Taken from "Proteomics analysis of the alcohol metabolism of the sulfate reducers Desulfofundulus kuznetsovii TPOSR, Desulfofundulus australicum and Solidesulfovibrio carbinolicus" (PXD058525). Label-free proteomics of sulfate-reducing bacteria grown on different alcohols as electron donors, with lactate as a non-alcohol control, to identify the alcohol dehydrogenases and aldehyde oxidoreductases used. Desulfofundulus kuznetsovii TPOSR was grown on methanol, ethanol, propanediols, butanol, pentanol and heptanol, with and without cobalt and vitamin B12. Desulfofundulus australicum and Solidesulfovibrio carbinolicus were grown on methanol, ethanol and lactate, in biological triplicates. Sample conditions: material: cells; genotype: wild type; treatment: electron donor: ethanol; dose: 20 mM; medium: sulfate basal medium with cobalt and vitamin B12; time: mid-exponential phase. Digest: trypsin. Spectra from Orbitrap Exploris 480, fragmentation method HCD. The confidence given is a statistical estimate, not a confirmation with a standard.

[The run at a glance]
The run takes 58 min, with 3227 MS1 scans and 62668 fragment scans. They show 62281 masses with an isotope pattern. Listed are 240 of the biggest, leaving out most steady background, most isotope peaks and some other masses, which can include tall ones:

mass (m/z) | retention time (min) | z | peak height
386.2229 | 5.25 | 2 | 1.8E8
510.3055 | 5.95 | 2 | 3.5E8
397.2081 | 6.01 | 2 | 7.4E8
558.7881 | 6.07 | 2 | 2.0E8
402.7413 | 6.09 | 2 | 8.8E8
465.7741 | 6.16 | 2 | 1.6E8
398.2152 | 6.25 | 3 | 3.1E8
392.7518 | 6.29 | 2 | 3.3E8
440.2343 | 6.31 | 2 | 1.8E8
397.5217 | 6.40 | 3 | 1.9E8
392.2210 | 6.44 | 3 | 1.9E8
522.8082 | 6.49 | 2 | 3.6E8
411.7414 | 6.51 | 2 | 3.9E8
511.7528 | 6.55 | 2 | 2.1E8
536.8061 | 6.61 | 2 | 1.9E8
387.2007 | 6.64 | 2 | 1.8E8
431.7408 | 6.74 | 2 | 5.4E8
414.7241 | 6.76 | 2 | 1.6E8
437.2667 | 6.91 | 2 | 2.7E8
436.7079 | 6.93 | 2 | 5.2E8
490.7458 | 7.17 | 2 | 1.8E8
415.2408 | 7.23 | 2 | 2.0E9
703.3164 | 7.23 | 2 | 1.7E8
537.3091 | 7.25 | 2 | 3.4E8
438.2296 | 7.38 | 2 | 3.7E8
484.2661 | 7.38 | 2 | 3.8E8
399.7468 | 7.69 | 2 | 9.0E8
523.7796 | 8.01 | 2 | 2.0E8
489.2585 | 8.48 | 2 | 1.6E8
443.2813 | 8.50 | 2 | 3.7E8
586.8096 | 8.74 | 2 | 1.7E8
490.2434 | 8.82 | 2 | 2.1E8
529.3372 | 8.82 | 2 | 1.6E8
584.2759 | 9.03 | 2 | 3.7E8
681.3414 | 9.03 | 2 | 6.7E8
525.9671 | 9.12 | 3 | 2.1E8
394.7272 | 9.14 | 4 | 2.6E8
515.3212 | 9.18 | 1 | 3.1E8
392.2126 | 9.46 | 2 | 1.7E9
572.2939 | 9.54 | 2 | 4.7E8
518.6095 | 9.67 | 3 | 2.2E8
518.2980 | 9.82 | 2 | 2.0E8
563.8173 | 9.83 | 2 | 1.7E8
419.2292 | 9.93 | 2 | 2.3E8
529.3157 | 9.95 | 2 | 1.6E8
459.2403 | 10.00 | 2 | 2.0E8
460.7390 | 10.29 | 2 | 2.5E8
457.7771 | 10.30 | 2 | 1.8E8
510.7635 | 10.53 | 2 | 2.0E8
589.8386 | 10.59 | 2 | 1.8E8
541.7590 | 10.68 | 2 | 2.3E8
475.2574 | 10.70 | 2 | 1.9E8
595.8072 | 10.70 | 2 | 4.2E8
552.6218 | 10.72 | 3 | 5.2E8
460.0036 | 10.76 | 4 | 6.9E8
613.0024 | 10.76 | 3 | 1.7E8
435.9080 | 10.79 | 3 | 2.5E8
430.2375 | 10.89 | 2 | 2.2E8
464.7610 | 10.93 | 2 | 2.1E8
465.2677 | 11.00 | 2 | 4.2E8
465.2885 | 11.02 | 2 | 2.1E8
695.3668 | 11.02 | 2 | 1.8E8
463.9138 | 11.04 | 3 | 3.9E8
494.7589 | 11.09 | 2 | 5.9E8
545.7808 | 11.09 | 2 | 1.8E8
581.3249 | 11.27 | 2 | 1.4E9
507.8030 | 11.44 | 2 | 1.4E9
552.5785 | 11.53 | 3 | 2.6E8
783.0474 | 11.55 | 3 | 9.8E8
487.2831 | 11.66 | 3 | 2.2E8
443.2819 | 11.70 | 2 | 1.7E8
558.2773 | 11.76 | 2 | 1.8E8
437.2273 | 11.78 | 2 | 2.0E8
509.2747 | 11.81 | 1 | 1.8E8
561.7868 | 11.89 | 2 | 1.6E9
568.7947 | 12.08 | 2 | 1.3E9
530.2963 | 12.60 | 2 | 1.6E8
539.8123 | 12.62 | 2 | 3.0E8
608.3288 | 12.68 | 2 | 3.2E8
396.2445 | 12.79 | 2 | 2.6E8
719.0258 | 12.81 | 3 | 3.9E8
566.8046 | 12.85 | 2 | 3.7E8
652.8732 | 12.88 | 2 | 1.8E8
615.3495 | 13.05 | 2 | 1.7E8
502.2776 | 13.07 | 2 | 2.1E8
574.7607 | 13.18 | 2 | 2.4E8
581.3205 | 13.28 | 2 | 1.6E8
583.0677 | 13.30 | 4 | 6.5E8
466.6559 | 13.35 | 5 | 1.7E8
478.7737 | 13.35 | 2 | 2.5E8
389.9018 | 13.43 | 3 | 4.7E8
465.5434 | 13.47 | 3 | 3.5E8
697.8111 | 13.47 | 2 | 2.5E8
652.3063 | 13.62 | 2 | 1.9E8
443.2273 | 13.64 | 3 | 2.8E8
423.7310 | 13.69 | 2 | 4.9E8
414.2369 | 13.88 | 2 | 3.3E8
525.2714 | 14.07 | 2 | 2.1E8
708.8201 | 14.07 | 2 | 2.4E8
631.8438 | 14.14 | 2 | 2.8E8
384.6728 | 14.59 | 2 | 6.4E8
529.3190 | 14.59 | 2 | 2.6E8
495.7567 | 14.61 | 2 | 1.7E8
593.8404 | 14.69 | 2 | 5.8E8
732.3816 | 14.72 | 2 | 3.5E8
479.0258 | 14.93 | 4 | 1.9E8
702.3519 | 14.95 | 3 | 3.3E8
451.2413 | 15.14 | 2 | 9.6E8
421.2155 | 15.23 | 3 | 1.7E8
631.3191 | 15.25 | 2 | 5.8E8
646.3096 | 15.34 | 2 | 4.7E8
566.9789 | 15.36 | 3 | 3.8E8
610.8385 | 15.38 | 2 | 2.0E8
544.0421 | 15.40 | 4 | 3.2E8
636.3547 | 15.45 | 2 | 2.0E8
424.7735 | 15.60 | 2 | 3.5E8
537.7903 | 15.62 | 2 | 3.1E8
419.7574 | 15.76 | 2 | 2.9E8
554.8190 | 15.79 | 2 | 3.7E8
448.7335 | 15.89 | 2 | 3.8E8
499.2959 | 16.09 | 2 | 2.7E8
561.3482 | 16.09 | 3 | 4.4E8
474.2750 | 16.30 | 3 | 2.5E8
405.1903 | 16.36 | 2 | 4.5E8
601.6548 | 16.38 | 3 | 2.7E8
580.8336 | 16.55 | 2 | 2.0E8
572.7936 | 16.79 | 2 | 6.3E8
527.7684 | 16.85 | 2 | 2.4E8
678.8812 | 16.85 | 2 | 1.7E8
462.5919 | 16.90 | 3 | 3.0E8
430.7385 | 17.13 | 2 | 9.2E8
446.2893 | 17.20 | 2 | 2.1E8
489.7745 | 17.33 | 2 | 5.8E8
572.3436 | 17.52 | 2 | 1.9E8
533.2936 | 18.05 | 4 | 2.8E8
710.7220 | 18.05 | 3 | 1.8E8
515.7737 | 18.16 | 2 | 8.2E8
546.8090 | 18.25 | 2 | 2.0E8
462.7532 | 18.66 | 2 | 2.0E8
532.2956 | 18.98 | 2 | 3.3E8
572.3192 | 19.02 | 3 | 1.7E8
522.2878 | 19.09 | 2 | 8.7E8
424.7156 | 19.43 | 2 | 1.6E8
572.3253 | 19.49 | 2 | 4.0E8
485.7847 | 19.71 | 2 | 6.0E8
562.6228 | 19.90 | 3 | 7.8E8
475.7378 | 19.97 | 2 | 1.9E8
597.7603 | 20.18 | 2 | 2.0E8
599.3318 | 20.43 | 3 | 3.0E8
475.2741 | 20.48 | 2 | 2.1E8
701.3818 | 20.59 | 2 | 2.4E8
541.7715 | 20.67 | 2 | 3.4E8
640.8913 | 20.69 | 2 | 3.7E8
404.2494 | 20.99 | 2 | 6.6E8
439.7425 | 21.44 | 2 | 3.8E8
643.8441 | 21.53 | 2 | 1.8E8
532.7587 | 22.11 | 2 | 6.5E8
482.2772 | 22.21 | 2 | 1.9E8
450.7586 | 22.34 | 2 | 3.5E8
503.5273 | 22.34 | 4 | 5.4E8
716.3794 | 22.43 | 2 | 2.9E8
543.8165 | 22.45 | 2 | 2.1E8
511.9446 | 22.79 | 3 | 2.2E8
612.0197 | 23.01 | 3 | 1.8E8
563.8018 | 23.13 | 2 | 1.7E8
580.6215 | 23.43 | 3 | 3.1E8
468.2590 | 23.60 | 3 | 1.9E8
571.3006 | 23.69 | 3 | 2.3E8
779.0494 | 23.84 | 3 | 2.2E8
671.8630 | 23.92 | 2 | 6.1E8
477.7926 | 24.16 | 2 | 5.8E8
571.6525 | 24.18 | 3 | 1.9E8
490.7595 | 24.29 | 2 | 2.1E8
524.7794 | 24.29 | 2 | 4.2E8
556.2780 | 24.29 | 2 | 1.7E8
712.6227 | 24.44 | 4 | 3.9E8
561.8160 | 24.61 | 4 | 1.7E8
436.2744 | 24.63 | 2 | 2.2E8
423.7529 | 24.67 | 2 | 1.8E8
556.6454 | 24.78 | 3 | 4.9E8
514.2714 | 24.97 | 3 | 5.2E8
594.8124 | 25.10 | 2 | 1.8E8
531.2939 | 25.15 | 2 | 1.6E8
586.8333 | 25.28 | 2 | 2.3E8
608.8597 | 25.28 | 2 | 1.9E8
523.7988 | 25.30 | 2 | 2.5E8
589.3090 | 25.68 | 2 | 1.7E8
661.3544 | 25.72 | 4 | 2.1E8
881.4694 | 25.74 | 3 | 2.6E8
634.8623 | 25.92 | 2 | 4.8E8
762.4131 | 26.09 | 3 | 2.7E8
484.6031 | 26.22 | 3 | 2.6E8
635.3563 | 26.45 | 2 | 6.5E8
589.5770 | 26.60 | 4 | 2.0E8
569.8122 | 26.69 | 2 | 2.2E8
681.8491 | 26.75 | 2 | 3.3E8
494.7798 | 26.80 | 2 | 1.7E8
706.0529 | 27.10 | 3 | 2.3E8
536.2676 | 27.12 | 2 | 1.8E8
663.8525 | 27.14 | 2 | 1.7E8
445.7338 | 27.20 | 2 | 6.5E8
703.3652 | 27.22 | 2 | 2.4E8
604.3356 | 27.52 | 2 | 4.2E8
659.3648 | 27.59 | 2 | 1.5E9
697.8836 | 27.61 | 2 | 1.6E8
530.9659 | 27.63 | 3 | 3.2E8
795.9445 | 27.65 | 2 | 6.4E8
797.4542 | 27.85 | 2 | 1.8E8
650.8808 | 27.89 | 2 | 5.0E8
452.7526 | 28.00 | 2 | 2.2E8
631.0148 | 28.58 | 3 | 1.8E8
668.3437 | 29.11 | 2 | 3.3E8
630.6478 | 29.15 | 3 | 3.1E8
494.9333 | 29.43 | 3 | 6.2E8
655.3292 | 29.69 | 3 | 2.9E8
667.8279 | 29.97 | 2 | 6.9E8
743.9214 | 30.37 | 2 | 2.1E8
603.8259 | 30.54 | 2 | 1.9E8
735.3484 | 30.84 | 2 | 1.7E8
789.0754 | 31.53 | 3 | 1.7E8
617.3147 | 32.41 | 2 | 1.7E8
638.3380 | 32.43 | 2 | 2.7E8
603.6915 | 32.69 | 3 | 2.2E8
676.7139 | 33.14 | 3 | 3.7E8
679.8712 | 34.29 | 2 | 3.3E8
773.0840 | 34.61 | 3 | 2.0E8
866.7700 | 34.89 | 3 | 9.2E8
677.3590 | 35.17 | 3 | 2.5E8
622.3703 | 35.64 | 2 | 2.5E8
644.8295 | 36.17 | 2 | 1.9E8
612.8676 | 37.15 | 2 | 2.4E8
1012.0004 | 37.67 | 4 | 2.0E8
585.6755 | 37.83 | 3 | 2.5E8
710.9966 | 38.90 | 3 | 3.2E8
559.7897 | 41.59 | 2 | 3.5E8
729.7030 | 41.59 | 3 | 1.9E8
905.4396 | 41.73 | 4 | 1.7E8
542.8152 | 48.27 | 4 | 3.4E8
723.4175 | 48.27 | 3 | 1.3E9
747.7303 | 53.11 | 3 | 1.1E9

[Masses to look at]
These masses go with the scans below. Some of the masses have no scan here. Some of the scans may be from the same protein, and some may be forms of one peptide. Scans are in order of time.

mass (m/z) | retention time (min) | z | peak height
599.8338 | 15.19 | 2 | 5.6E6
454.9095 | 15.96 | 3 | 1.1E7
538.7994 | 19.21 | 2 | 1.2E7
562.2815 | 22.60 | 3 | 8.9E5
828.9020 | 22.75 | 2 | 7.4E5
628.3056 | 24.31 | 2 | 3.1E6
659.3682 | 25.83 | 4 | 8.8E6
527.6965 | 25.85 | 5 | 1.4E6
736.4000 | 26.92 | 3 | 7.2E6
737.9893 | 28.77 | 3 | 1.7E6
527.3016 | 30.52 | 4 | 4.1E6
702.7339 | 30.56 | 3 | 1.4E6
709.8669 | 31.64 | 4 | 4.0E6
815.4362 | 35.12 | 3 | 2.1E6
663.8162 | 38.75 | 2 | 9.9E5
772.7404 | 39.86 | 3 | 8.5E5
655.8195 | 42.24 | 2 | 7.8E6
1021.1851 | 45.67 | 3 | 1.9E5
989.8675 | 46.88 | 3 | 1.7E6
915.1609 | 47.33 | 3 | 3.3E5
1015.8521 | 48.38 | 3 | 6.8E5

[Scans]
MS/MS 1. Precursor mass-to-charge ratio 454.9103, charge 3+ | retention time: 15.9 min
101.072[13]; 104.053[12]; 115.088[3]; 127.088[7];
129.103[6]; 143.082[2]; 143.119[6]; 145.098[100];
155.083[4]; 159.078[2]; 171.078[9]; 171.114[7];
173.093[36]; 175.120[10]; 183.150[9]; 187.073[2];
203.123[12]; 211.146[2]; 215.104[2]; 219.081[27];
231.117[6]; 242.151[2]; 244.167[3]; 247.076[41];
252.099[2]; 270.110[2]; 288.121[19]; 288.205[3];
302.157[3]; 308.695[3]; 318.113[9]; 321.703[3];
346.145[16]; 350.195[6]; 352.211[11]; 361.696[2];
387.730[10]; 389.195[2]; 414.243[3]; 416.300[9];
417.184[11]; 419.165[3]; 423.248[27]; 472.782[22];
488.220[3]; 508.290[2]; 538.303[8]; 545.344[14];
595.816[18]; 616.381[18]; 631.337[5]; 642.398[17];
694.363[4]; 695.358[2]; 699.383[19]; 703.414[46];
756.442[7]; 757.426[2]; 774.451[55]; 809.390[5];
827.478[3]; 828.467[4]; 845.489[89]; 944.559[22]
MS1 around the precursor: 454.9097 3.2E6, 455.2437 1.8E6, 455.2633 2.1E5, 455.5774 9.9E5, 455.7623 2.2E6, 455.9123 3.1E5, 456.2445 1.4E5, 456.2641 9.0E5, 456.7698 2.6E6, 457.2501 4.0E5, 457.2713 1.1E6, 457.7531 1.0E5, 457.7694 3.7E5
Leading candidate: TADMVAASAEKIR
ID confidence: 99%
Explained peaks: [(175.12, "y1"), (288.21, "y2"), (416.30, "y3"), (545.34, "y4"), (616.38, "y5"), (308.70, "y5 2+"), (703.41, "y6"), (352.21, "y6 2+"), (774.45, "y7"), (387.73, "y7 2+"), (845.49, "y8"), (423.25, "y8 2+"), (944.56, "y9"), (472.78, "y9 2+"), (538.30, "y10 2+"), (595.82, "y11 2+"), (631.34, "y12 2+"), (173.09, "b2"), (288.12, "b3"), (419.17, "b4"), (756.44, "y7-H2O"), (757.43, "y7-NH3"), (827.48, "y8-H2O"), (828.47, "y8-NH3"), (414.24, "y8-H2O 2+"), (155.08, "b2-H2O"), (270.11, "b3-H2O"), (145.10, "a2"), (115.09, "internal-AA-CO"), (143.08, "internal-AA"), (143.12, "internal-VA-CO"), (159.08, "internal-AS"), (171.11, "internal-VA"), (187.07, "internal-AD"), (203.12, "internal-MV-CO"), (219.08, "internal-DM-CO"), (231.12, "internal-MV"), (242.15, "internal-VAA"), (247.08, "internal-DM"), (302.16, "internal-MVA"), (318.11, "internal-ADM"), (346.15, "internal-DMV"), (417.18, "internal-ADMV"), (104.05, "immonium M")]

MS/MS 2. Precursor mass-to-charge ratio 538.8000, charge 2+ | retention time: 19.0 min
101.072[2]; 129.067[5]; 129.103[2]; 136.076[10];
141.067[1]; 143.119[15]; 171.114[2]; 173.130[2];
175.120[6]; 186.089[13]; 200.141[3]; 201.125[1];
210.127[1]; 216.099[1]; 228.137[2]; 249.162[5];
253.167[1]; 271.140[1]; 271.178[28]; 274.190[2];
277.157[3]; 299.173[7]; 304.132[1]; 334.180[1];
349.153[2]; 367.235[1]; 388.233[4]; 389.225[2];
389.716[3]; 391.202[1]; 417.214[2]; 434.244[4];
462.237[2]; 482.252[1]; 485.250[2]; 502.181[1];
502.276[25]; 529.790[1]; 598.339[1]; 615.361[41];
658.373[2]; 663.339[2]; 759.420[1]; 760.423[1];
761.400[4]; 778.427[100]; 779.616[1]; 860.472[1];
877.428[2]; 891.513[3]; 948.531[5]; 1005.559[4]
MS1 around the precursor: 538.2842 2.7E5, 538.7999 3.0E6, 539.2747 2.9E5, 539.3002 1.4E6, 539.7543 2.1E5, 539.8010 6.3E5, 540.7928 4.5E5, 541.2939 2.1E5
Leading candidate: AGGIYLNNVR
ID confidence: 99%
Explained peaks: [(175.12, "y1"), (274.19, "y2"), (388.23, "y3"), (502.28, "y4"), (615.36, "y5"), (778.43, "y6"), (389.72, "y6 2+"), (891.51, "y7"), (948.53, "y8"), (1005.56, "y9"), (129.07, "b2"), (186.09, "b3"), (299.17, "b4"), (462.24, "b5"), (485.25, "y4-NH3"), (598.34, "y5-NH3"), (761.40, "y6-NH3"), (101.07, "a2"), (271.18, "a4"), (434.24, "a5"), (529.79, "precursor-H2O 2+"), (143.12, "internal-GI-CO"), (171.11, "internal-GI"), (200.14, "internal-LN-CO"), (228.14, "internal-LN"), (249.16, "internal-IY-CO"), (277.16, "internal-IY"), (334.18, "internal-GIY"), (391.20, "internal-YLN"), (136.08, "immonium Y")]

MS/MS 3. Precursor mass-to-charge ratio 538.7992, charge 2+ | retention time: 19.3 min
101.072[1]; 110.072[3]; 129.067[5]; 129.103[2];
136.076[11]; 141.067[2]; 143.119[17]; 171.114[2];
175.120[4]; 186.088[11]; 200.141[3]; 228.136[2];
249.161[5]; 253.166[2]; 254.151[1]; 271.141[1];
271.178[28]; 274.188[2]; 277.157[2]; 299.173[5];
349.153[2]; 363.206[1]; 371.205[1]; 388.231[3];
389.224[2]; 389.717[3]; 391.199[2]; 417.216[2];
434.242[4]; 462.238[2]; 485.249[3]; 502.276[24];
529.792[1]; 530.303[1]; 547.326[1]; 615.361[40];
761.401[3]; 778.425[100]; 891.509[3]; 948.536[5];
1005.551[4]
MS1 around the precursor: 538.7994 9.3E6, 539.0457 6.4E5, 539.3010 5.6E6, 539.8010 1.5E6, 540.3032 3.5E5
The same precursor as scan 2 and at about the same time. Shared peaks include scan 2's y3, y4, y5, y6, y6 2+, y7, y8 and y9.
Leading candidate: AGGIYLNNVR
ID confidence: 99%
Explained peaks: [(175.12, "y1"), (274.19, "y2"), (388.23, "y3"), (502.28, "y4"), (615.36, "y5"), (778.43, "y6"), (389.72, "y6 2+"), (891.51, "y7"), (948.54, "y8"), (1005.55, "y9"), (129.07, "b2"), (186.09, "b3"), (299.17, "b4"), (462.24, "b5"), (371.21, "y3-NH3"), (485.25, "y4-NH3"), (761.40, "y6-NH3"), (101.07, "a2"), (271.18, "a4"), (434.24, "a5"), (529.79, "precursor-H2O 2+"), (143.12, "internal-GI-CO"), (171.11, "internal-GI"), (200.14, "internal-LN-CO"), (228.14, "internal-LN"), (249.16, "internal-IY-CO"), (277.16, "internal-IY"), (391.20, "internal-YLN"), (136.08, "immonium Y")]

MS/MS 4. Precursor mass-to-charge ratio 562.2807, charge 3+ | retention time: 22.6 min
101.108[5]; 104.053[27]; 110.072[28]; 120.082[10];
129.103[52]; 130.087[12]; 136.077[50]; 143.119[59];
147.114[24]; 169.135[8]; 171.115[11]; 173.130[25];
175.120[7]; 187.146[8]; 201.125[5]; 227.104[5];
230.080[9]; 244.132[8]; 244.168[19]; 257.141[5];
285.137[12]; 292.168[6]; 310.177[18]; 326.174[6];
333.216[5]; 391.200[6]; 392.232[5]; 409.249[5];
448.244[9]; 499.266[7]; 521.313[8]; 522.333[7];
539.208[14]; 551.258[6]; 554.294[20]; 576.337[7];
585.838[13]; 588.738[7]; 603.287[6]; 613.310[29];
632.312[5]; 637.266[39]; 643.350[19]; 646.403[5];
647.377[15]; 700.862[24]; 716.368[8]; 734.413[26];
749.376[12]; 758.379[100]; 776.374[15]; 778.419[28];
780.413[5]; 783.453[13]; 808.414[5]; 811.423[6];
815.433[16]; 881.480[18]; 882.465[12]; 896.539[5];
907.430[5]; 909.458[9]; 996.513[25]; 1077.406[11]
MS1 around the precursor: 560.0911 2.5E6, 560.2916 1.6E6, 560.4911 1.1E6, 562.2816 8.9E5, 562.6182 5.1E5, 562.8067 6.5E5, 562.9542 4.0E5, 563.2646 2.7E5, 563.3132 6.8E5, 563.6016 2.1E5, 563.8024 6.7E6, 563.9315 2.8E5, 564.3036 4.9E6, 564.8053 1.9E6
Leading candidate: HFTINYMMAKDSVK
ID confidence: 99%
Explained peaks: [(147.11, "y1"), (333.22, "y3"), (448.24, "y4"), (576.34, "y5"), (647.38, "y6"), (778.42, "y7"), (909.46, "y8"), (700.86, "y12 2+"), (285.14, "b2"), (499.27, "b4"), (613.31, "b5"), (776.37, "b6"), (907.43, "b7"), (129.10, "y1-H2O"), (130.09, "y1-NH3"), (758.38, "b6-H2O"), (257.14, "a2"), (101.11, "immonium K"), (104.05, "immonium M"), (110.07, "immonium H"), (120.08, "immonium F"), (136.08, "immonium Y")]
Likely co-fragmented peptide: KDFPDLVYK/2 at m/z 562.81, with b2 244.13, y2 310.18, b3 391.20, y3 409.25, y4 522.33, b6 716.37, y6 734.41, b7 815.43, y7 881.48, y8 996.51

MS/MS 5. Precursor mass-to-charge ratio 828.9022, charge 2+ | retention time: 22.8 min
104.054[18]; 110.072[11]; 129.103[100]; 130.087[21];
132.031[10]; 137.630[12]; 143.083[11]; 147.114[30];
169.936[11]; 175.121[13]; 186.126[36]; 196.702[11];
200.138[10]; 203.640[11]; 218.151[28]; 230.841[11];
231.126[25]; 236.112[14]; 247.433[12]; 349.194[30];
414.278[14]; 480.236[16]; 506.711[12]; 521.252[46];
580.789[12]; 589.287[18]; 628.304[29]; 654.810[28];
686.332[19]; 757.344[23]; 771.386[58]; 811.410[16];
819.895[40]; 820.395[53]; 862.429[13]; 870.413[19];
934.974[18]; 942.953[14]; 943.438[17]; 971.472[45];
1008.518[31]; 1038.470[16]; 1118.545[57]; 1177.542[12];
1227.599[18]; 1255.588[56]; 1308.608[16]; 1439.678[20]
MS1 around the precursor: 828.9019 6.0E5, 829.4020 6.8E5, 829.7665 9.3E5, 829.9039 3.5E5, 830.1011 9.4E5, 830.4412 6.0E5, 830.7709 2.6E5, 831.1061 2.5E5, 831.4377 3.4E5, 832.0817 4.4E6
Leading candidate: DTGKHFTINYMMAK
ID confidence: 99%
Explained peaks: [(147.11, "y1"), (218.15, "y2"), (349.19, "y3"), (480.24, "y4"), (757.34, "y6"), (870.41, "y7"), (971.47, "y8"), (1118.55, "y9"), (1255.59, "y10"), (628.30, "y10 2+"), (771.39, "y13 2+"), (686.33, "b6"), (589.29, "b10 2+"), (1308.61, "b11"), (654.81, "b11 2+"), (1439.68, "b12"), (129.10, "y1-H2O"), (130.09, "y1-NH3"), (521.25, "b5-H2O"), (819.90, "precursor-H2O 2+"), (820.40, "precursor-NH3 2+"), (186.13, "internal-GK"), (104.05, "immonium M"), (110.07, "immonium H")]

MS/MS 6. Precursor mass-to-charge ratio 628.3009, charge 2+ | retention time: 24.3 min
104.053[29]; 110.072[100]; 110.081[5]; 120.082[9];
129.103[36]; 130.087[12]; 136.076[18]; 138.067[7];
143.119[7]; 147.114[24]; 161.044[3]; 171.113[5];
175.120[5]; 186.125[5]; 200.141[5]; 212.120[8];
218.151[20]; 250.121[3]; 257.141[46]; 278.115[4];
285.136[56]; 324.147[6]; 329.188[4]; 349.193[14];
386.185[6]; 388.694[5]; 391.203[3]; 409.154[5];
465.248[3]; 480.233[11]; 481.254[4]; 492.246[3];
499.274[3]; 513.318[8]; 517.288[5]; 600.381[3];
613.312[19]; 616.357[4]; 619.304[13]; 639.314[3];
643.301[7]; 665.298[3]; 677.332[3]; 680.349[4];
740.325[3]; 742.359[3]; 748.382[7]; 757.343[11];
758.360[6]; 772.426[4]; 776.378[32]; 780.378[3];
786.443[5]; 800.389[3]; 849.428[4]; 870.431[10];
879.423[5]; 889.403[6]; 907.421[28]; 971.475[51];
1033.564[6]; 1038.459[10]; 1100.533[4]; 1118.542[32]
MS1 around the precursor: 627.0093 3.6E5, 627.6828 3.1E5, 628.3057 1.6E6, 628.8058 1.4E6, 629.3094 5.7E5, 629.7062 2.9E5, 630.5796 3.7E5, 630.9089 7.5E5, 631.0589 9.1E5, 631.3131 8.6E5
Against scan 5, the neutral mass is about 401.20 Da lighter. Shared peaks include that scan's y1, y2, y3, y4, y6, y7, y8 and y9. Shifted by that mass, divided by the ion's charge: scan 5's b6 to 285.14 (b2 here), b10 2+ to 388.69 (b6 2+ here), b11 to 907.42 (b7 here), b12 to 1038.46 (b8 here).
Leading candidate: HFTINYMMAK
ID confidence: 90%
Explained peaks: [(147.11, "y1"), (218.15, "y2"), (349.19, "y3"), (480.23, "y4"), (643.30, "y5"), (757.34, "y6"), (870.43, "y7"), (971.48, "y8"), (1118.54, "y9"), (285.14, "b2"), (386.19, "b3"), (499.27, "b4"), (613.31, "b5"), (776.38, "b6"), (388.69, "b6 2+"), (907.42, "b7"), (1038.46, "b8"), (129.10, "y1-H2O"), (130.09, "y1-NH3"), (200.14, "y2-H2O"), (740.33, "y6-NH3"), (1100.53, "y9-H2O"), (481.25, "b4-H2O"), (758.36, "b6-H2O"), (889.40, "b7-H2O"), (257.14, "a2"), (748.38, "a6"), (879.42, "a7"), (619.30, "precursor-H2O 2+"), (250.12, "internal-NY-CO"), (278.12, "internal-NY"), (391.20, "internal-INY"), (409.15, "internal-NYM"), (492.25, "internal-TINY"), (104.05, "immonium M"), (110.07, "immonium H"), (120.08, "immonium F"), (136.08, "immonium Y")]

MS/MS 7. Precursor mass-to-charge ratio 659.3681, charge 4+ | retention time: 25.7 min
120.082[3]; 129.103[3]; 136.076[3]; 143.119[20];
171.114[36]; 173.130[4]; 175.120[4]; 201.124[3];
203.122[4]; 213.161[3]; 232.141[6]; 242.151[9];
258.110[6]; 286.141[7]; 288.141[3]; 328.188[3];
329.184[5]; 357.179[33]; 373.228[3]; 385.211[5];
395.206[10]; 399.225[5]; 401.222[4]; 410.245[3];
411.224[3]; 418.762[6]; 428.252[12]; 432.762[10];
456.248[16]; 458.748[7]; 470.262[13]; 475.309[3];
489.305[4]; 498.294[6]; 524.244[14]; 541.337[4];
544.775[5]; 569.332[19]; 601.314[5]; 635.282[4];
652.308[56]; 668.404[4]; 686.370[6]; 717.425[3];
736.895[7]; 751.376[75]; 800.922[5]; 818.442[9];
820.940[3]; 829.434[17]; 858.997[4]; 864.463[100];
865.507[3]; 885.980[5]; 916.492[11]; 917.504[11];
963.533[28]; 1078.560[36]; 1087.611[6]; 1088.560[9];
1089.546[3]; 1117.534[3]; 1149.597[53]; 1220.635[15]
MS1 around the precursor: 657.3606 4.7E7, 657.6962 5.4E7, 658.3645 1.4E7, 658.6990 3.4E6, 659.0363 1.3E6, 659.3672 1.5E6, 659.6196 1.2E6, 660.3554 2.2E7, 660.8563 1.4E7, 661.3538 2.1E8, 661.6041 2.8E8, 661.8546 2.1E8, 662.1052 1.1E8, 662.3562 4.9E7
Leading candidate: AGHKPLFLLGGATGLIGDPSGKDKER
ID confidence: 90%
Explained peaks: [(175.12, "y1"), (916.49, "y8"), (458.75, "y8 2+"), (544.78, "y10 2+"), (601.31, "y11 2+"), (686.37, "y13 2+"), (736.90, "y14 2+"), (800.92, "y16 2+"), (829.43, "y17 2+"), (885.98, "y18 2+"), (432.76, "b8 2+"), (489.31, "b9 2+"), (717.43, "b15 2+"), (401.22, "y7-H2O 2+"), (120.08, "immonium F")]

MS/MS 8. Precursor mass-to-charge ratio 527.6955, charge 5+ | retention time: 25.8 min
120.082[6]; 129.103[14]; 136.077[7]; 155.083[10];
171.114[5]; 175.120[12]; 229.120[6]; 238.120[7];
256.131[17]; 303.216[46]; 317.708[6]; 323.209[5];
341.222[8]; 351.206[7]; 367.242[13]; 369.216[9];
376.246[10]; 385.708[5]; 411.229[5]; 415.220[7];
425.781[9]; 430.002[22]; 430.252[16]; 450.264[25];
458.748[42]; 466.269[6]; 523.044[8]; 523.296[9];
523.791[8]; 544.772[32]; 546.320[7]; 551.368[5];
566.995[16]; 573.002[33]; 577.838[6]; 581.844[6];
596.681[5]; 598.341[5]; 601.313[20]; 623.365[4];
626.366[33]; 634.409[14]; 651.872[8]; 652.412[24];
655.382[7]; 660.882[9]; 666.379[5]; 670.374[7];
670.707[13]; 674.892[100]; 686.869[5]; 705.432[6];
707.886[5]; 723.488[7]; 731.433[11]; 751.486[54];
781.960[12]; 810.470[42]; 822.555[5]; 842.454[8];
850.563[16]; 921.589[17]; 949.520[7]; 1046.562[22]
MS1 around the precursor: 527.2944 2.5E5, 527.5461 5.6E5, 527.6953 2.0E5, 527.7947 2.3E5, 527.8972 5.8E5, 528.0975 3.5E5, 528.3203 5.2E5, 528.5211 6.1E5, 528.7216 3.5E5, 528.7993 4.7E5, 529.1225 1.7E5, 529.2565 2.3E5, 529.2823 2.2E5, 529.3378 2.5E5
The same neutral mass as scan 7, in a different charge state and at about the same time. Shared peaks include scan 7's y1, y8 2+, y10 2+ and y11 2+.
Leading candidate: AGHKPLFLLGGATGLIGDPSGKDKER
ID confidence: 90%
Explained peaks: [(175.12, "y1"), (458.75, "y8 2+"), (544.77, "y10 2+"), (601.31, "y11 2+"), (546.32, "b11 2+"), (581.84, "b12 2+"), (660.88, "b14 2+"), (623.37, "b13-H2O 2+"), (651.87, "b14-H2O 2+"), (120.08, "immonium F")]

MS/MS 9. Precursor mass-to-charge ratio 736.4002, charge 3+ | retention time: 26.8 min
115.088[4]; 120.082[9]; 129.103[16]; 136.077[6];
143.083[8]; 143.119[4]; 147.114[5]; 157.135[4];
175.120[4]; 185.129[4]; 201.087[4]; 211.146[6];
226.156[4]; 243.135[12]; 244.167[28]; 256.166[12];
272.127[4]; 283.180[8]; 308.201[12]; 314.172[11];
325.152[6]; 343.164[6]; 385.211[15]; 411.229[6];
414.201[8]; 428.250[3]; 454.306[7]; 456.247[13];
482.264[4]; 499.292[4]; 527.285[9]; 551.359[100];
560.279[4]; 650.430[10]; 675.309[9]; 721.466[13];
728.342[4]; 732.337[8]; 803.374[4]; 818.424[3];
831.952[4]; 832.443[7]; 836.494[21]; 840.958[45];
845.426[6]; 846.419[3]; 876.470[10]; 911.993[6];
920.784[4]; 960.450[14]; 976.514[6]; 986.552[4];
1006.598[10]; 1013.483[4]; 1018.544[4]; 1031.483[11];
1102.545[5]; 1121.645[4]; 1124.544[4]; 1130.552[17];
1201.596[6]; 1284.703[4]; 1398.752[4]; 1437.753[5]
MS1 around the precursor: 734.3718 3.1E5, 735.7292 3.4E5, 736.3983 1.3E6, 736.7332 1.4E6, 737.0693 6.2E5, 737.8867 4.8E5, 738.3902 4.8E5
Leading candidate: AALEAAPGKNYDGLDAVPPLPK
ID confidence: 99%
Explained peaks: [(147.11, "y1"), (244.17, "y2"), (454.31, "y4"), (551.36, "y5"), (650.43, "y6"), (721.47, "y7"), (836.49, "y8"), (1006.60, "y10"), (1284.70, "y12"), (1398.75, "y13"), (840.96, "y16 2+"), (876.47, "y17 2+"), (911.99, "y18 2+"), (976.51, "y19 2+"), (143.08, "b2"), (256.17, "b3"), (385.21, "b4"), (456.25, "b5"), (527.29, "b6"), (1201.60, "b12"), (129.10, "y1-H2O"), (226.16, "y2-H2O"), (831.95, "y16-H2O 2+"), (832.44, "y16-NH3 2+"), (115.09, "a2"), (428.25, "a5"), (499.29, "a6"), (157.14, "internal-AL-CO"), (185.13, "internal-AL"), (201.09, "internal-EA"), (211.15, "internal-PL"), (243.14, "internal-LE"), (272.13, "internal-EAA"), (283.18, "internal-PGK"), (308.20, "internal-PPL"), (314.17, "internal-ALE"), (136.08, "immonium Y")]

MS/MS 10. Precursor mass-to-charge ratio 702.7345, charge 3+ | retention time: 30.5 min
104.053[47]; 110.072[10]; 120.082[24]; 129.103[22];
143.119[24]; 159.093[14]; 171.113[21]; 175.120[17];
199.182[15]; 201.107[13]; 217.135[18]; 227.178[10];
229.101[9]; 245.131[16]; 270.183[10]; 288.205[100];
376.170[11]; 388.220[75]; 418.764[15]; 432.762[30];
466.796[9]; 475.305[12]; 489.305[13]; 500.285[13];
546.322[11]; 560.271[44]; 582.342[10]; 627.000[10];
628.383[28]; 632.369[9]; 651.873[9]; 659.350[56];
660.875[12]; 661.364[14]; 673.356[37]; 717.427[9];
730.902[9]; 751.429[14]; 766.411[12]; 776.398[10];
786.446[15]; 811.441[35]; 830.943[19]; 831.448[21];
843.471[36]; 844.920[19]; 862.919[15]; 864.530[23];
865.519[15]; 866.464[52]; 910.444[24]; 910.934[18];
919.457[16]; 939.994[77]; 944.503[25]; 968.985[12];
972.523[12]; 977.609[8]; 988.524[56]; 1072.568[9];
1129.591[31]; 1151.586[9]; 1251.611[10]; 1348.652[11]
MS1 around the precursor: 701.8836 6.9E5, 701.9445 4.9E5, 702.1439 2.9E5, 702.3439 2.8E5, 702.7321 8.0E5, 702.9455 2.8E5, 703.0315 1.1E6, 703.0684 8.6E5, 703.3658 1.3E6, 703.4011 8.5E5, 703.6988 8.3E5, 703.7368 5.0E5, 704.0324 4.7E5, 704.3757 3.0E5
Compared with scan 7, the neutral mass is about 528.26 Da lighter. The peaks in common include scan 7's b8 2+, b9 2+ and b15 2+. Moved by the same mass: that scan's y8 to 388.22 (y4 here).
Leading candidate: AGHKPLFLLGGATGLIGDPSGK
ID confidence: 99%
Explained peaks: [(388.22, "y4"), (560.27, "y6"), (673.36, "y7"), (786.45, "y8"), (843.47, "y9"), (944.50, "y10"), (1072.57, "y12"), (1129.59, "y13"), (751.43, "b7"), (864.53, "b8"), (432.76, "b8 2+"), (977.61, "b9"), (489.31, "b9 2+"), (546.32, "b11 2+"), (632.37, "b13 2+"), (660.88, "b14 2+"), (717.43, "b15 2+"), (129.10, "y1-H2O"), (651.87, "b14-H2O 2+"), (110.07, "immonium H"), (120.08, "immonium F")]

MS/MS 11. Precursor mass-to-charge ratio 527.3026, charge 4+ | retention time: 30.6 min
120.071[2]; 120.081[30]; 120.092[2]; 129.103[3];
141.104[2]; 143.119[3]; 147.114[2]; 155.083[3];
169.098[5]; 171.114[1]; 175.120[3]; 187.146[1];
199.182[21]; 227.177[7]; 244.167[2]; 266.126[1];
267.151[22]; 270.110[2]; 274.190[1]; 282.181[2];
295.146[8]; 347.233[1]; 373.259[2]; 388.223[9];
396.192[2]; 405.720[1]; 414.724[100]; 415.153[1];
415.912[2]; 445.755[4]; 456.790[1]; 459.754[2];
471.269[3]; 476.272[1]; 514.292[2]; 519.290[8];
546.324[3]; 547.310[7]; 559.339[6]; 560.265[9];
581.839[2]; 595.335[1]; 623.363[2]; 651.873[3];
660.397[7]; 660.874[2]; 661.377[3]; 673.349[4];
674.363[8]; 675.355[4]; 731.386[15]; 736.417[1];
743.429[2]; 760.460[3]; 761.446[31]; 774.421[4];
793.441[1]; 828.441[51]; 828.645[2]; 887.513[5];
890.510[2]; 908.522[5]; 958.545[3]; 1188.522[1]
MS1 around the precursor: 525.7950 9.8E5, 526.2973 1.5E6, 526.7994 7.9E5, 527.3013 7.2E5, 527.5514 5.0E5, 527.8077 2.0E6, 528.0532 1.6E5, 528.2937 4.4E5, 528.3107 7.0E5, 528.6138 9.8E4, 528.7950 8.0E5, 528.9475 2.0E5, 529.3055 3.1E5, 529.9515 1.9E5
The same neutral mass as scan 10, at another charge and at about the same time. Recurring here: scan 10's b11 2+, b14 2+, y4, y6 and y7.
Leading candidate: AGHKPLFLLGGATGLIGDPSGK
ID confidence: 90%
Explained peaks: [(147.11, "y1"), (388.22, "y4"), (560.27, "y6"), (673.35, "y7"), (266.13, "b3"), (546.32, "b11 2+"), (581.84, "b12 2+"), (660.87, "b14 2+"), (908.52, "b19 2+"), (129.10, "y1-H2O"), (623.36, "b13-H2O 2+"), (651.87, "b14-H2O 2+"), (120.08, "immonium F"), (661.38, "b14 2+ isotope")]
Likely co-fragmented peptide: FFTLAEVTK/2 at m/z 528.30, with b2 295.15, y3 347.23, b3 396.19, y4 476.27, y5 547.31, y6 660.40, y7 761.45

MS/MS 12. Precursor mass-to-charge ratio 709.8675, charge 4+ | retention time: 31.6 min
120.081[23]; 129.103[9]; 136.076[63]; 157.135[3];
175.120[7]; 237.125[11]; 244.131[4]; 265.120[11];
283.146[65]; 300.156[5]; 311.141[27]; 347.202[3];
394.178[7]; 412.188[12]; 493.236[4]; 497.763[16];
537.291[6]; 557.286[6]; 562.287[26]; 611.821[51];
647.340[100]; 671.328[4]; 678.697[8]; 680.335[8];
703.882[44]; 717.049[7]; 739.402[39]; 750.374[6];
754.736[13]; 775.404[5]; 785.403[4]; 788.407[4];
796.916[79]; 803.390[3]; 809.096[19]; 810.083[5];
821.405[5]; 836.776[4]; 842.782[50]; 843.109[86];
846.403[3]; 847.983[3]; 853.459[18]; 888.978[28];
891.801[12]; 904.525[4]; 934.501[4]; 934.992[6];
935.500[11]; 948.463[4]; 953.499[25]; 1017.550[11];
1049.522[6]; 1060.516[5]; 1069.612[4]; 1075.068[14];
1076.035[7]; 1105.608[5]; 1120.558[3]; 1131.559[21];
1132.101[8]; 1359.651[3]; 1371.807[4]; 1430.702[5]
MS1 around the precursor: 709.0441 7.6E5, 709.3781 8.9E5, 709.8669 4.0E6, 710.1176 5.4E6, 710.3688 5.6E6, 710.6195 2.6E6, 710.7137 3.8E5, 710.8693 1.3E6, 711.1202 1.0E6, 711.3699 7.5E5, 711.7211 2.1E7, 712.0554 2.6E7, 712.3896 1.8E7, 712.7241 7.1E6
Leading candidate: YFTYLDKEAIDALAVETAERPHQR
ID confidence: 99%
Explained peaks: [(175.12, "y1"), (537.29, "y4"), (347.20, "y5 2+"), (497.76, "y8 2+"), (562.29, "y9 2+"), (611.82, "y10 2+"), (647.34, "y11 2+"), (703.88, "y12 2+"), (739.40, "y13 2+"), (796.92, "y14 2+"), (853.46, "y15 2+"), (888.98, "y16 2+"), (953.50, "y17 2+"), (1017.55, "y18 2+"), (678.70, "y18 3+"), (1075.07, "y19 2+"), (717.05, "y19 3+"), (754.74, "y20 3+"), (809.10, "y21 3+"), (842.78, "y22 3+"), (891.80, "y23 3+"), (311.14, "b2"), (412.19, "b3"), (1060.52, "b8"), (1131.56, "b9"), (1359.65, "b11"), (680.34, "b11 2+"), (1430.70, "b12"), (788.41, "y14-NH3 2+"), (394.18, "b3-H2O"), (671.33, "b11-H2O 2+"), (283.15, "a2"), (237.13, "internal-TY-CO"), (244.13, "internal-DK"), (265.12, "internal-TY"), (300.16, "internal-AID"), (493.24, "internal-TYLD"), (120.08, "immonium F"), (136.08, "immonium Y")]

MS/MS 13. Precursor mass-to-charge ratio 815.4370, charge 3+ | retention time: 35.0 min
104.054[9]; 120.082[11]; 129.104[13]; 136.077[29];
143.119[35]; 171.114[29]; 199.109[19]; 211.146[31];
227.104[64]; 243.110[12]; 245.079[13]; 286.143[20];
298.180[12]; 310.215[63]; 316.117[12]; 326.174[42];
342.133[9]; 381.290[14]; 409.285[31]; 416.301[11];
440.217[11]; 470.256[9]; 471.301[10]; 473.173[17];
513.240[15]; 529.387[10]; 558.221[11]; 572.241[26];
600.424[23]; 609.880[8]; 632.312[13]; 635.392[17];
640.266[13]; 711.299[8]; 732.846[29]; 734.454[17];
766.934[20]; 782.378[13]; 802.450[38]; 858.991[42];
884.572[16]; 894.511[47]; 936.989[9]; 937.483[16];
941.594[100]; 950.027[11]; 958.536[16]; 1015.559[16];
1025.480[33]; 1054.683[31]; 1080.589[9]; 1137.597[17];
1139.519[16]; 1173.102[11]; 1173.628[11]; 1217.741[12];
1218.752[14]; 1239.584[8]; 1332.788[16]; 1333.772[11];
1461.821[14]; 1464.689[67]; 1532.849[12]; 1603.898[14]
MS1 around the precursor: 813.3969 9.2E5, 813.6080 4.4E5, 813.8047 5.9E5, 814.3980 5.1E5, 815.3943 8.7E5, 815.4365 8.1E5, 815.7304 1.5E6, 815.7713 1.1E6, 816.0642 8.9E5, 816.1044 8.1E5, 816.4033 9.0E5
Leading candidate: VADENQALAAEDYIGGNIALLRK
ID confidence: 99%
Explained peaks: [(416.30, "y3"), (529.39, "y4"), (600.42, "y5"), (884.57, "y8"), (941.59, "y9"), (471.30, "y9 2+"), (1054.68, "y10"), (1217.74, "y11"), (1332.79, "y12"), (1461.82, "y13"), (1532.85, "y14"), (766.93, "y14 2+"), (1603.90, "y15"), (802.45, "y15 2+"), (858.99, "y16 2+"), (894.51, "y17 2+"), (958.54, "y18 2+"), (1015.56, "y19 2+"), (1137.60, "y21 2+"), (1173.10, "y22 2+"), (171.11, "b2"), (286.14, "b3"), (129.10, "y1-H2O"), (950.03, "y18-NH3 2+"), (640.27, "b6-NH3"), (711.30, "b7-NH3"), (143.12, "a2"), (243.11, "internal-NQ"), (245.08, "internal-DE"), (316.12, "internal-ADE"), (136.08, "immonium Y"), (1218.75, "y11 isotope")]

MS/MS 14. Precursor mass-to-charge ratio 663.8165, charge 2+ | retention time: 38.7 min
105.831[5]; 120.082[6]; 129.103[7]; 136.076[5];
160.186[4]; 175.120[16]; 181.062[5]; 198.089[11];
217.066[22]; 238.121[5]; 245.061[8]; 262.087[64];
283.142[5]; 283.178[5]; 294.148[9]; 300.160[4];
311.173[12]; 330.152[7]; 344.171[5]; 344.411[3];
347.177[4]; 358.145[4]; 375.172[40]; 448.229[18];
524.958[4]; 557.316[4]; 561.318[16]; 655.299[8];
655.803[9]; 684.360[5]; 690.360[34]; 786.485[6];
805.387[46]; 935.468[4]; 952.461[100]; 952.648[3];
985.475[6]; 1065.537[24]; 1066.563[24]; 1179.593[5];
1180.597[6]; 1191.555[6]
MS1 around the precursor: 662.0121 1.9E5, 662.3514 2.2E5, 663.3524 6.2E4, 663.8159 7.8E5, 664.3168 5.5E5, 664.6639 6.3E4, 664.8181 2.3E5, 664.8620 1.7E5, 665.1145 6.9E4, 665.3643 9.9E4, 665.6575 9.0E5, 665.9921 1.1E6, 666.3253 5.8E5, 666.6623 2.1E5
Leading candidate: M[+15.9949]NIFDELSWR
ID confidence: 99%
Explained peaks: [(175.12, "y1"), (448.23, "y3"), (561.32, "y4"), (690.36, "y5"), (805.39, "y6"), (952.46, "y7"), (1065.54, "y8"), (1179.59, "y9"), (262.09, "b2"), (375.17, "b3"), (344.17, "y2-NH3"), (198.09, "b2-CH4SO"), (245.06, "b2-NH3"), (311.17, "b3-CH4SO"), (358.15, "b3-NH3"), (347.18, "a3"), (655.30, "precursor-NH3 2+"), (120.08, "immonium F"), (655.80, "precursor-NH3 2+ isotope"), (1180.60, "y9 isotope")]

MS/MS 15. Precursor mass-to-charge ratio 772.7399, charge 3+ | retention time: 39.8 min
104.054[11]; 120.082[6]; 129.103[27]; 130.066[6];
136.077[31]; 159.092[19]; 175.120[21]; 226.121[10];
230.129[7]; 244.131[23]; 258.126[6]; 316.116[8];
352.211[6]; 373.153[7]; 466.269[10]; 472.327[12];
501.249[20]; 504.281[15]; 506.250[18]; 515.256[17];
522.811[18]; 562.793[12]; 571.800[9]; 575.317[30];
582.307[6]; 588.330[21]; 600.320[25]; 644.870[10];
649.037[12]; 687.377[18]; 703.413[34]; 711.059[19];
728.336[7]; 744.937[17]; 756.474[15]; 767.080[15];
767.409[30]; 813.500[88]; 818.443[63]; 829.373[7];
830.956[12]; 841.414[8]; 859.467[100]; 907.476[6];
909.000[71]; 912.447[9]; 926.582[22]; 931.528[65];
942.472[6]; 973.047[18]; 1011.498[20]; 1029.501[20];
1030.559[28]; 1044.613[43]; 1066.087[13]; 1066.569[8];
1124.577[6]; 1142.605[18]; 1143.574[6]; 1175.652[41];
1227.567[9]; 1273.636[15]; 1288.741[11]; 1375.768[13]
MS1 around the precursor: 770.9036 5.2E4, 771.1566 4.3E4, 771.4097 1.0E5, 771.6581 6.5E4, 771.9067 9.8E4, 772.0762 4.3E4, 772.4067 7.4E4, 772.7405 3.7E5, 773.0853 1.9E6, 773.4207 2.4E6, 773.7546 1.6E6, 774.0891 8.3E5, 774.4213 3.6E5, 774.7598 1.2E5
Relative to scan 13, this peptide measures about 128.09 Da lighter. Shifted by that mass: scan 13's y5 to 472.33 (y4 here), y8 to 756.47 (y7 here), y9 to 813.50 (y8 here), y10 to 926.58 (y9 here).
Leading candidate: VADENQALAAEDYIGGNIALLR
ID confidence: 90%
Explained peaks: [(175.12, "y1"), (472.33, "y4"), (756.47, "y7"), (813.50, "y8"), (926.58, "y9"), (841.41, "b8"), (912.45, "b9"), (1227.57, "b12"), (136.08, "immonium Y")]
Likely co-fragmented peptide: WADKVGGDISIMLLDKASLER/3 at m/z 773.09, with b2 258.13, b3 373.15, b4 501.25, y4 504.28, y5 575.32, b5 600.32, y6 703.41, y7 818.44, y8 931.53, b9 942.47, b10 1029.50, y9 1044.61, y10 1175.65, b12 1273.64, y11 1288.74, y12 1375.77

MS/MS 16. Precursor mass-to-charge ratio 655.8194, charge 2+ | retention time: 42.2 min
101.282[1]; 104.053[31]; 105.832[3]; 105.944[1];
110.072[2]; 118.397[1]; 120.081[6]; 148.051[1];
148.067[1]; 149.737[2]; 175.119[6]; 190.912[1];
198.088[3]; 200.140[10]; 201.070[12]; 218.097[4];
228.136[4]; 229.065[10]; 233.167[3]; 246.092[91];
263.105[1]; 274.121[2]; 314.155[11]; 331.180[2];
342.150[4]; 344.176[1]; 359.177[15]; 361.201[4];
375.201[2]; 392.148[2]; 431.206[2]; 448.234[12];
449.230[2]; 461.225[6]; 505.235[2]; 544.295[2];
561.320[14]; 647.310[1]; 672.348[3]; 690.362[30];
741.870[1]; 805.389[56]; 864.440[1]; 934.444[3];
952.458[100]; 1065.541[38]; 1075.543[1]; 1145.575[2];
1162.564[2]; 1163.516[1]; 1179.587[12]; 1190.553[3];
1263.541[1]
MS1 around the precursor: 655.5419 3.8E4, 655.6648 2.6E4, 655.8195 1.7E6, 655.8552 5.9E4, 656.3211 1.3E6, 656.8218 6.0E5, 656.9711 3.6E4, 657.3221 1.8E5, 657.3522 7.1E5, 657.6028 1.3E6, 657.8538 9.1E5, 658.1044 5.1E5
Against scan 14, this peptide measures about 15.99 Da lighter. The peaks in common include that scan's y1, y3, y4, y5, y6, y7, y8 and y9. Shifted by that mass: scan 14's b2 to 246.09, b3 to 359.18.
Leading candidate: MNIFDELSWR
ID confidence: 99%
Explained peaks: [(175.12, "y1"), (361.20, "y2"), (448.23, "y3"), (561.32, "y4"), (690.36, "y5"), (805.39, "y6"), (952.46, "y7"), (1065.54, "y8"), (1179.59, "y9"), (246.09, "b2"), (359.18, "b3"), (344.18, "y2-NH3"), (431.21, "y3-NH3"), (544.30, "y4-NH3"), (672.35, "y5-H2O"), (934.44, "y7-H2O"), (1162.56, "y9-NH3"), (229.07, "b2-NH3"), (342.15, "b3-NH3"), (218.10, "a2"), (331.18, "a3"), (647.31, "precursor-NH3 2+"), (200.14, "internal-NI-CO"), (228.14, "internal-NI"), (263.11, "internal-FD"), (274.12, "internal-SW"), (392.15, "internal-FDE"), (505.24, "internal-IFDE"), (104.05, "immonium M"), (120.08, "immonium F")]

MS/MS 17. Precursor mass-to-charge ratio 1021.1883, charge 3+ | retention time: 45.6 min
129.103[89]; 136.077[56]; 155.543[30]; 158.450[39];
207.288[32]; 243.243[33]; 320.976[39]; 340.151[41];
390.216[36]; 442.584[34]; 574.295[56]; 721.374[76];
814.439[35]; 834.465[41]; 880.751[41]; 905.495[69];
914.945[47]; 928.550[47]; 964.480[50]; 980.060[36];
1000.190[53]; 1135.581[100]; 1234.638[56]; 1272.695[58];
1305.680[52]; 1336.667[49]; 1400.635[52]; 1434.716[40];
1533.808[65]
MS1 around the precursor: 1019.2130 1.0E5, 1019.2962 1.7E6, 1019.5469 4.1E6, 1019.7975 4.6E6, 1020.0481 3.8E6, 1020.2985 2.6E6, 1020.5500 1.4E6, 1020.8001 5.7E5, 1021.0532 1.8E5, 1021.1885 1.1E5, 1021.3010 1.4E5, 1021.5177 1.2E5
Leading candidate: ETTTM[+15.9949]IHGAEELAKVEAVTEALFGGGDLR
ID confidence: 90%
Explained peaks: [(574.30, "y6"), (721.37, "y7"), (905.50, "y9"), (1135.58, "y11"), (1234.64, "y12"), (1305.68, "y13"), (1434.72, "y14"), (1533.81, "y15"), (1400.64, "b13")]

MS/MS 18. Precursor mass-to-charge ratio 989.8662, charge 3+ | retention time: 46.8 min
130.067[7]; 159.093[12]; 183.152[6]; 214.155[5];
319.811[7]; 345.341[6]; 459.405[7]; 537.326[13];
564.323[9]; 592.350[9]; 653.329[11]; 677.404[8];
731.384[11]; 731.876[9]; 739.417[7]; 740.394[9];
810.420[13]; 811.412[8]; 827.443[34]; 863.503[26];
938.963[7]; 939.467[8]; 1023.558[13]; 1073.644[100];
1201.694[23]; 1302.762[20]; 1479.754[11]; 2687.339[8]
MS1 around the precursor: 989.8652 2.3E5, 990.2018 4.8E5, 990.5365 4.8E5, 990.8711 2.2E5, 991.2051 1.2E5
Leading candidate: QGVADRVTPVNNLDWTQPISVIEFLR
ID confidence: 90%
Explained peaks: [(564.32, "y4"), (677.40, "y5"), (863.50, "y7"), (1073.64, "y9"), (537.33, "y9 2+"), (1201.69, "y10"), (1302.76, "y11"), (827.44, "b8"), (1023.56, "b10"), (1479.75, "b14"), (740.39, "b14 2+"), (592.35, "y10-H2O 2+"), (810.42, "b8-NH3"), (731.38, "b14-H2O 2+"), (731.88, "b14-NH3 2+"), (938.96, "b17-H2O 2+"), (939.47, "b17-NH3 2+"), (653.33, "internal-PVNNLD"), (159.09, "immonium W")]

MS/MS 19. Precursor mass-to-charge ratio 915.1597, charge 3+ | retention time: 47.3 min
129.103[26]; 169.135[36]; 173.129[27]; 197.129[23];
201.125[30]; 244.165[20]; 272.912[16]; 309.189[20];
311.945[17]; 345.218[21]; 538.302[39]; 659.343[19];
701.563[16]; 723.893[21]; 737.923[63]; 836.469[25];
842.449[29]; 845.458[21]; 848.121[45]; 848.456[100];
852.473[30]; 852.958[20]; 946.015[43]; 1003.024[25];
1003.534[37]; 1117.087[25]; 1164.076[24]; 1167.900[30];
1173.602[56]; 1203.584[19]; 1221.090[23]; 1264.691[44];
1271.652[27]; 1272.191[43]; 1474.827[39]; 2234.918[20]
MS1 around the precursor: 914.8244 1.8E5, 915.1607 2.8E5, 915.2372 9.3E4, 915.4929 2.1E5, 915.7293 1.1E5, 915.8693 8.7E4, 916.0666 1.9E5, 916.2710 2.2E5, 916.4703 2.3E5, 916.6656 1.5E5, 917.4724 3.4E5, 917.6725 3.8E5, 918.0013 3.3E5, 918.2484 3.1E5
Leading candidate: VTPVNNLDWTQPISVIEFLRDTGK as its M+1 isotope
ID confidence: 90%
Explained peaks: [(836.47, "y7"), (1264.69, "y11"), (1474.83, "y13"), (737.92, "y13 2+"), (852.47, "y15 2+"), (1003.02, "y17 2+"), (1173.60, "y20 2+"), (1271.65, "y22 2+"), (848.12, "y22 3+"), (201.13, "b2"), (129.10, "y1-H2O"), (173.13, "a2"), (538.30, "internal-PVNNL"), (848.46, "y22 3+ isotope"), (1003.53, "y17 2+ isotope")]

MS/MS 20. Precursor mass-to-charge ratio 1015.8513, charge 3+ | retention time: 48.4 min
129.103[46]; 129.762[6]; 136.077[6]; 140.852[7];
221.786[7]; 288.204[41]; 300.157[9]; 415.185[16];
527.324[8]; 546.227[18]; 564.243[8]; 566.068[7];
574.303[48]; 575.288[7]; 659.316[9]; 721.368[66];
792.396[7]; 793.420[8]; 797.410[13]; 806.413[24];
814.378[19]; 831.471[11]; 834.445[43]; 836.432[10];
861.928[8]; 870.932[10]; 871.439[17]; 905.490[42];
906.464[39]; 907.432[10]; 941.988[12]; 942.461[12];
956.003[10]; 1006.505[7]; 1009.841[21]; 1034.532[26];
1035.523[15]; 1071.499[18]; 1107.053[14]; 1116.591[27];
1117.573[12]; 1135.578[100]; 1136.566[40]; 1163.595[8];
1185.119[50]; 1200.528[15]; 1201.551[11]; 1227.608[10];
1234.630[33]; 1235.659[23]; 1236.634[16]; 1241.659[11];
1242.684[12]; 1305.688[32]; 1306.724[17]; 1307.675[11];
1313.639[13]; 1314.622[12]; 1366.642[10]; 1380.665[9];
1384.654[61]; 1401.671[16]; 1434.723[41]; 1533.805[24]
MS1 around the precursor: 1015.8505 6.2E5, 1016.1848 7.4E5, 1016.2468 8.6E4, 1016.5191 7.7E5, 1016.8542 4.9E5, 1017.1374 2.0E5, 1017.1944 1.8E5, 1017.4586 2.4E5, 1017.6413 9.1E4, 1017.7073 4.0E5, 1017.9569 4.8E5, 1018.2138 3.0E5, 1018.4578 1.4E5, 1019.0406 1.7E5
Against scan 17, the neutral mass is about 16.01 Da lighter. Shared peaks include that scan's y6, y7, y9, y11, y12, y13, y14 and y15. Shifted by that mass: scan 17's b13 to 1384.65.
Leading candidate: ETTTMIHGAEELAKVEAVTEALFGGGDLR
ID confidence: 99%
Explained peaks: [(288.20, "y2"), (574.30, "y6"), (721.37, "y7"), (834.45, "y8"), (905.49, "y9"), (1034.53, "y10"), (1135.58, "y11"), (1234.63, "y12"), (1305.69, "y13"), (1434.72, "y14"), (1533.81, "y15"), (1116.59, "y22 2+"), (1185.12, "y23 2+"), (1241.66, "y24 2+"), (564.24, "b5"), (814.38, "b7"), (1071.50, "b10"), (1200.53, "b11"), (1384.65, "b13"), (806.41, "b15 2+"), (870.93, "b16 2+"), (906.46, "b17 2+"), (956.00, "b18 2+"), (1006.51, "b19 2+"), (1236.63, "b23 2+"), (1117.57, "y11-H2O"), (415.19, "b4-H2O"), (546.23, "b5-H2O"), (659.32, "b6-H2O"), (1366.64, "b13-H2O"), (797.41, "b15-H2O 2+"), (861.93, "b16-H2O 2+"), (1227.61, "b23-H2O 2+"), (1313.64, "b26-NH3 2+"), (1009.84, "precursor-H2O 3+"), (300.16, "internal-VEA"), (871.44, "b16 2+ isotope")]

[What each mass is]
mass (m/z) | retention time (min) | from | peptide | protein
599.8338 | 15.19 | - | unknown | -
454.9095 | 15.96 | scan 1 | TADMVAASAEKIR | tyrS
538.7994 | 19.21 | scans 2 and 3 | AGGIYLNNVR | tyrS
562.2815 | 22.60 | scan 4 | HFTINYMMAKDSVK | tyrS
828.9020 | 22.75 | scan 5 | DTGKHFTINYMMAK | tyrS
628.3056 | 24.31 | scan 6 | HFTINYMMAK | tyrS
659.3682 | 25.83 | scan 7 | AGHKPLFLLGGATGLIGDPSGKDKER | tyrS
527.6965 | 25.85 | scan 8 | AGHKPLFLLGGATGLIGDPSGKDKER | tyrS
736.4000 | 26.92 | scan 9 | AALEAAPGKNYDGLDAVPPLPK | tyrS
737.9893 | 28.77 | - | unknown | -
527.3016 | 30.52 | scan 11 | AGHKPLFLLGGATGLIGDPSGK | tyrS
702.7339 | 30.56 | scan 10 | AGHKPLFLLGGATGLIGDPSGK | tyrS
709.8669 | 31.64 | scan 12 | YFTYLDKEAIDALAVETAERPHQR | tyrS
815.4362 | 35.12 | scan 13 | VADENQALAAEDYIGGNIALLRK | tyrS
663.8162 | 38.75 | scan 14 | M[+15.9949]NIFDELSWR | tyrS
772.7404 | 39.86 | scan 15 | VADENQALAAEDYIGGNIALLR | tyrS
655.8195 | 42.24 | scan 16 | MNIFDELSWR | tyrS
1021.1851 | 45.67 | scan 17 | ETTTM[+15.9949]IHGAEELAKVEAVTEALFGGGDLR | tyrS
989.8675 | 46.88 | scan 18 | QGVADRVTPVNNLDWTQPISVIEFLR | tyrS
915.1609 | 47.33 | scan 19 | VTPVNNLDWTQPISVIEFLRDTGK as its M+1 isotope | tyrS
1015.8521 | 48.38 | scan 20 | ETTTMIHGAEELAKVEAVTEALFGGGDLR | tyrS

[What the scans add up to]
- Scans 1, 2, 3, 4, 5, 6, 7, 8, 9, 10, 11, 12, 13, 14, 15, 16, 17, 18, 19 and 20: 15 peptides of Tyrosine--tRNA ligase (tyrS, A0A4P6HU74, Solidesulfovibrio carbinolicus). These scans cover residues 1-10, 61-86, 90-102, 112-155, 271-294, 303-331, 340-361 and 381-413 of its 425 residues.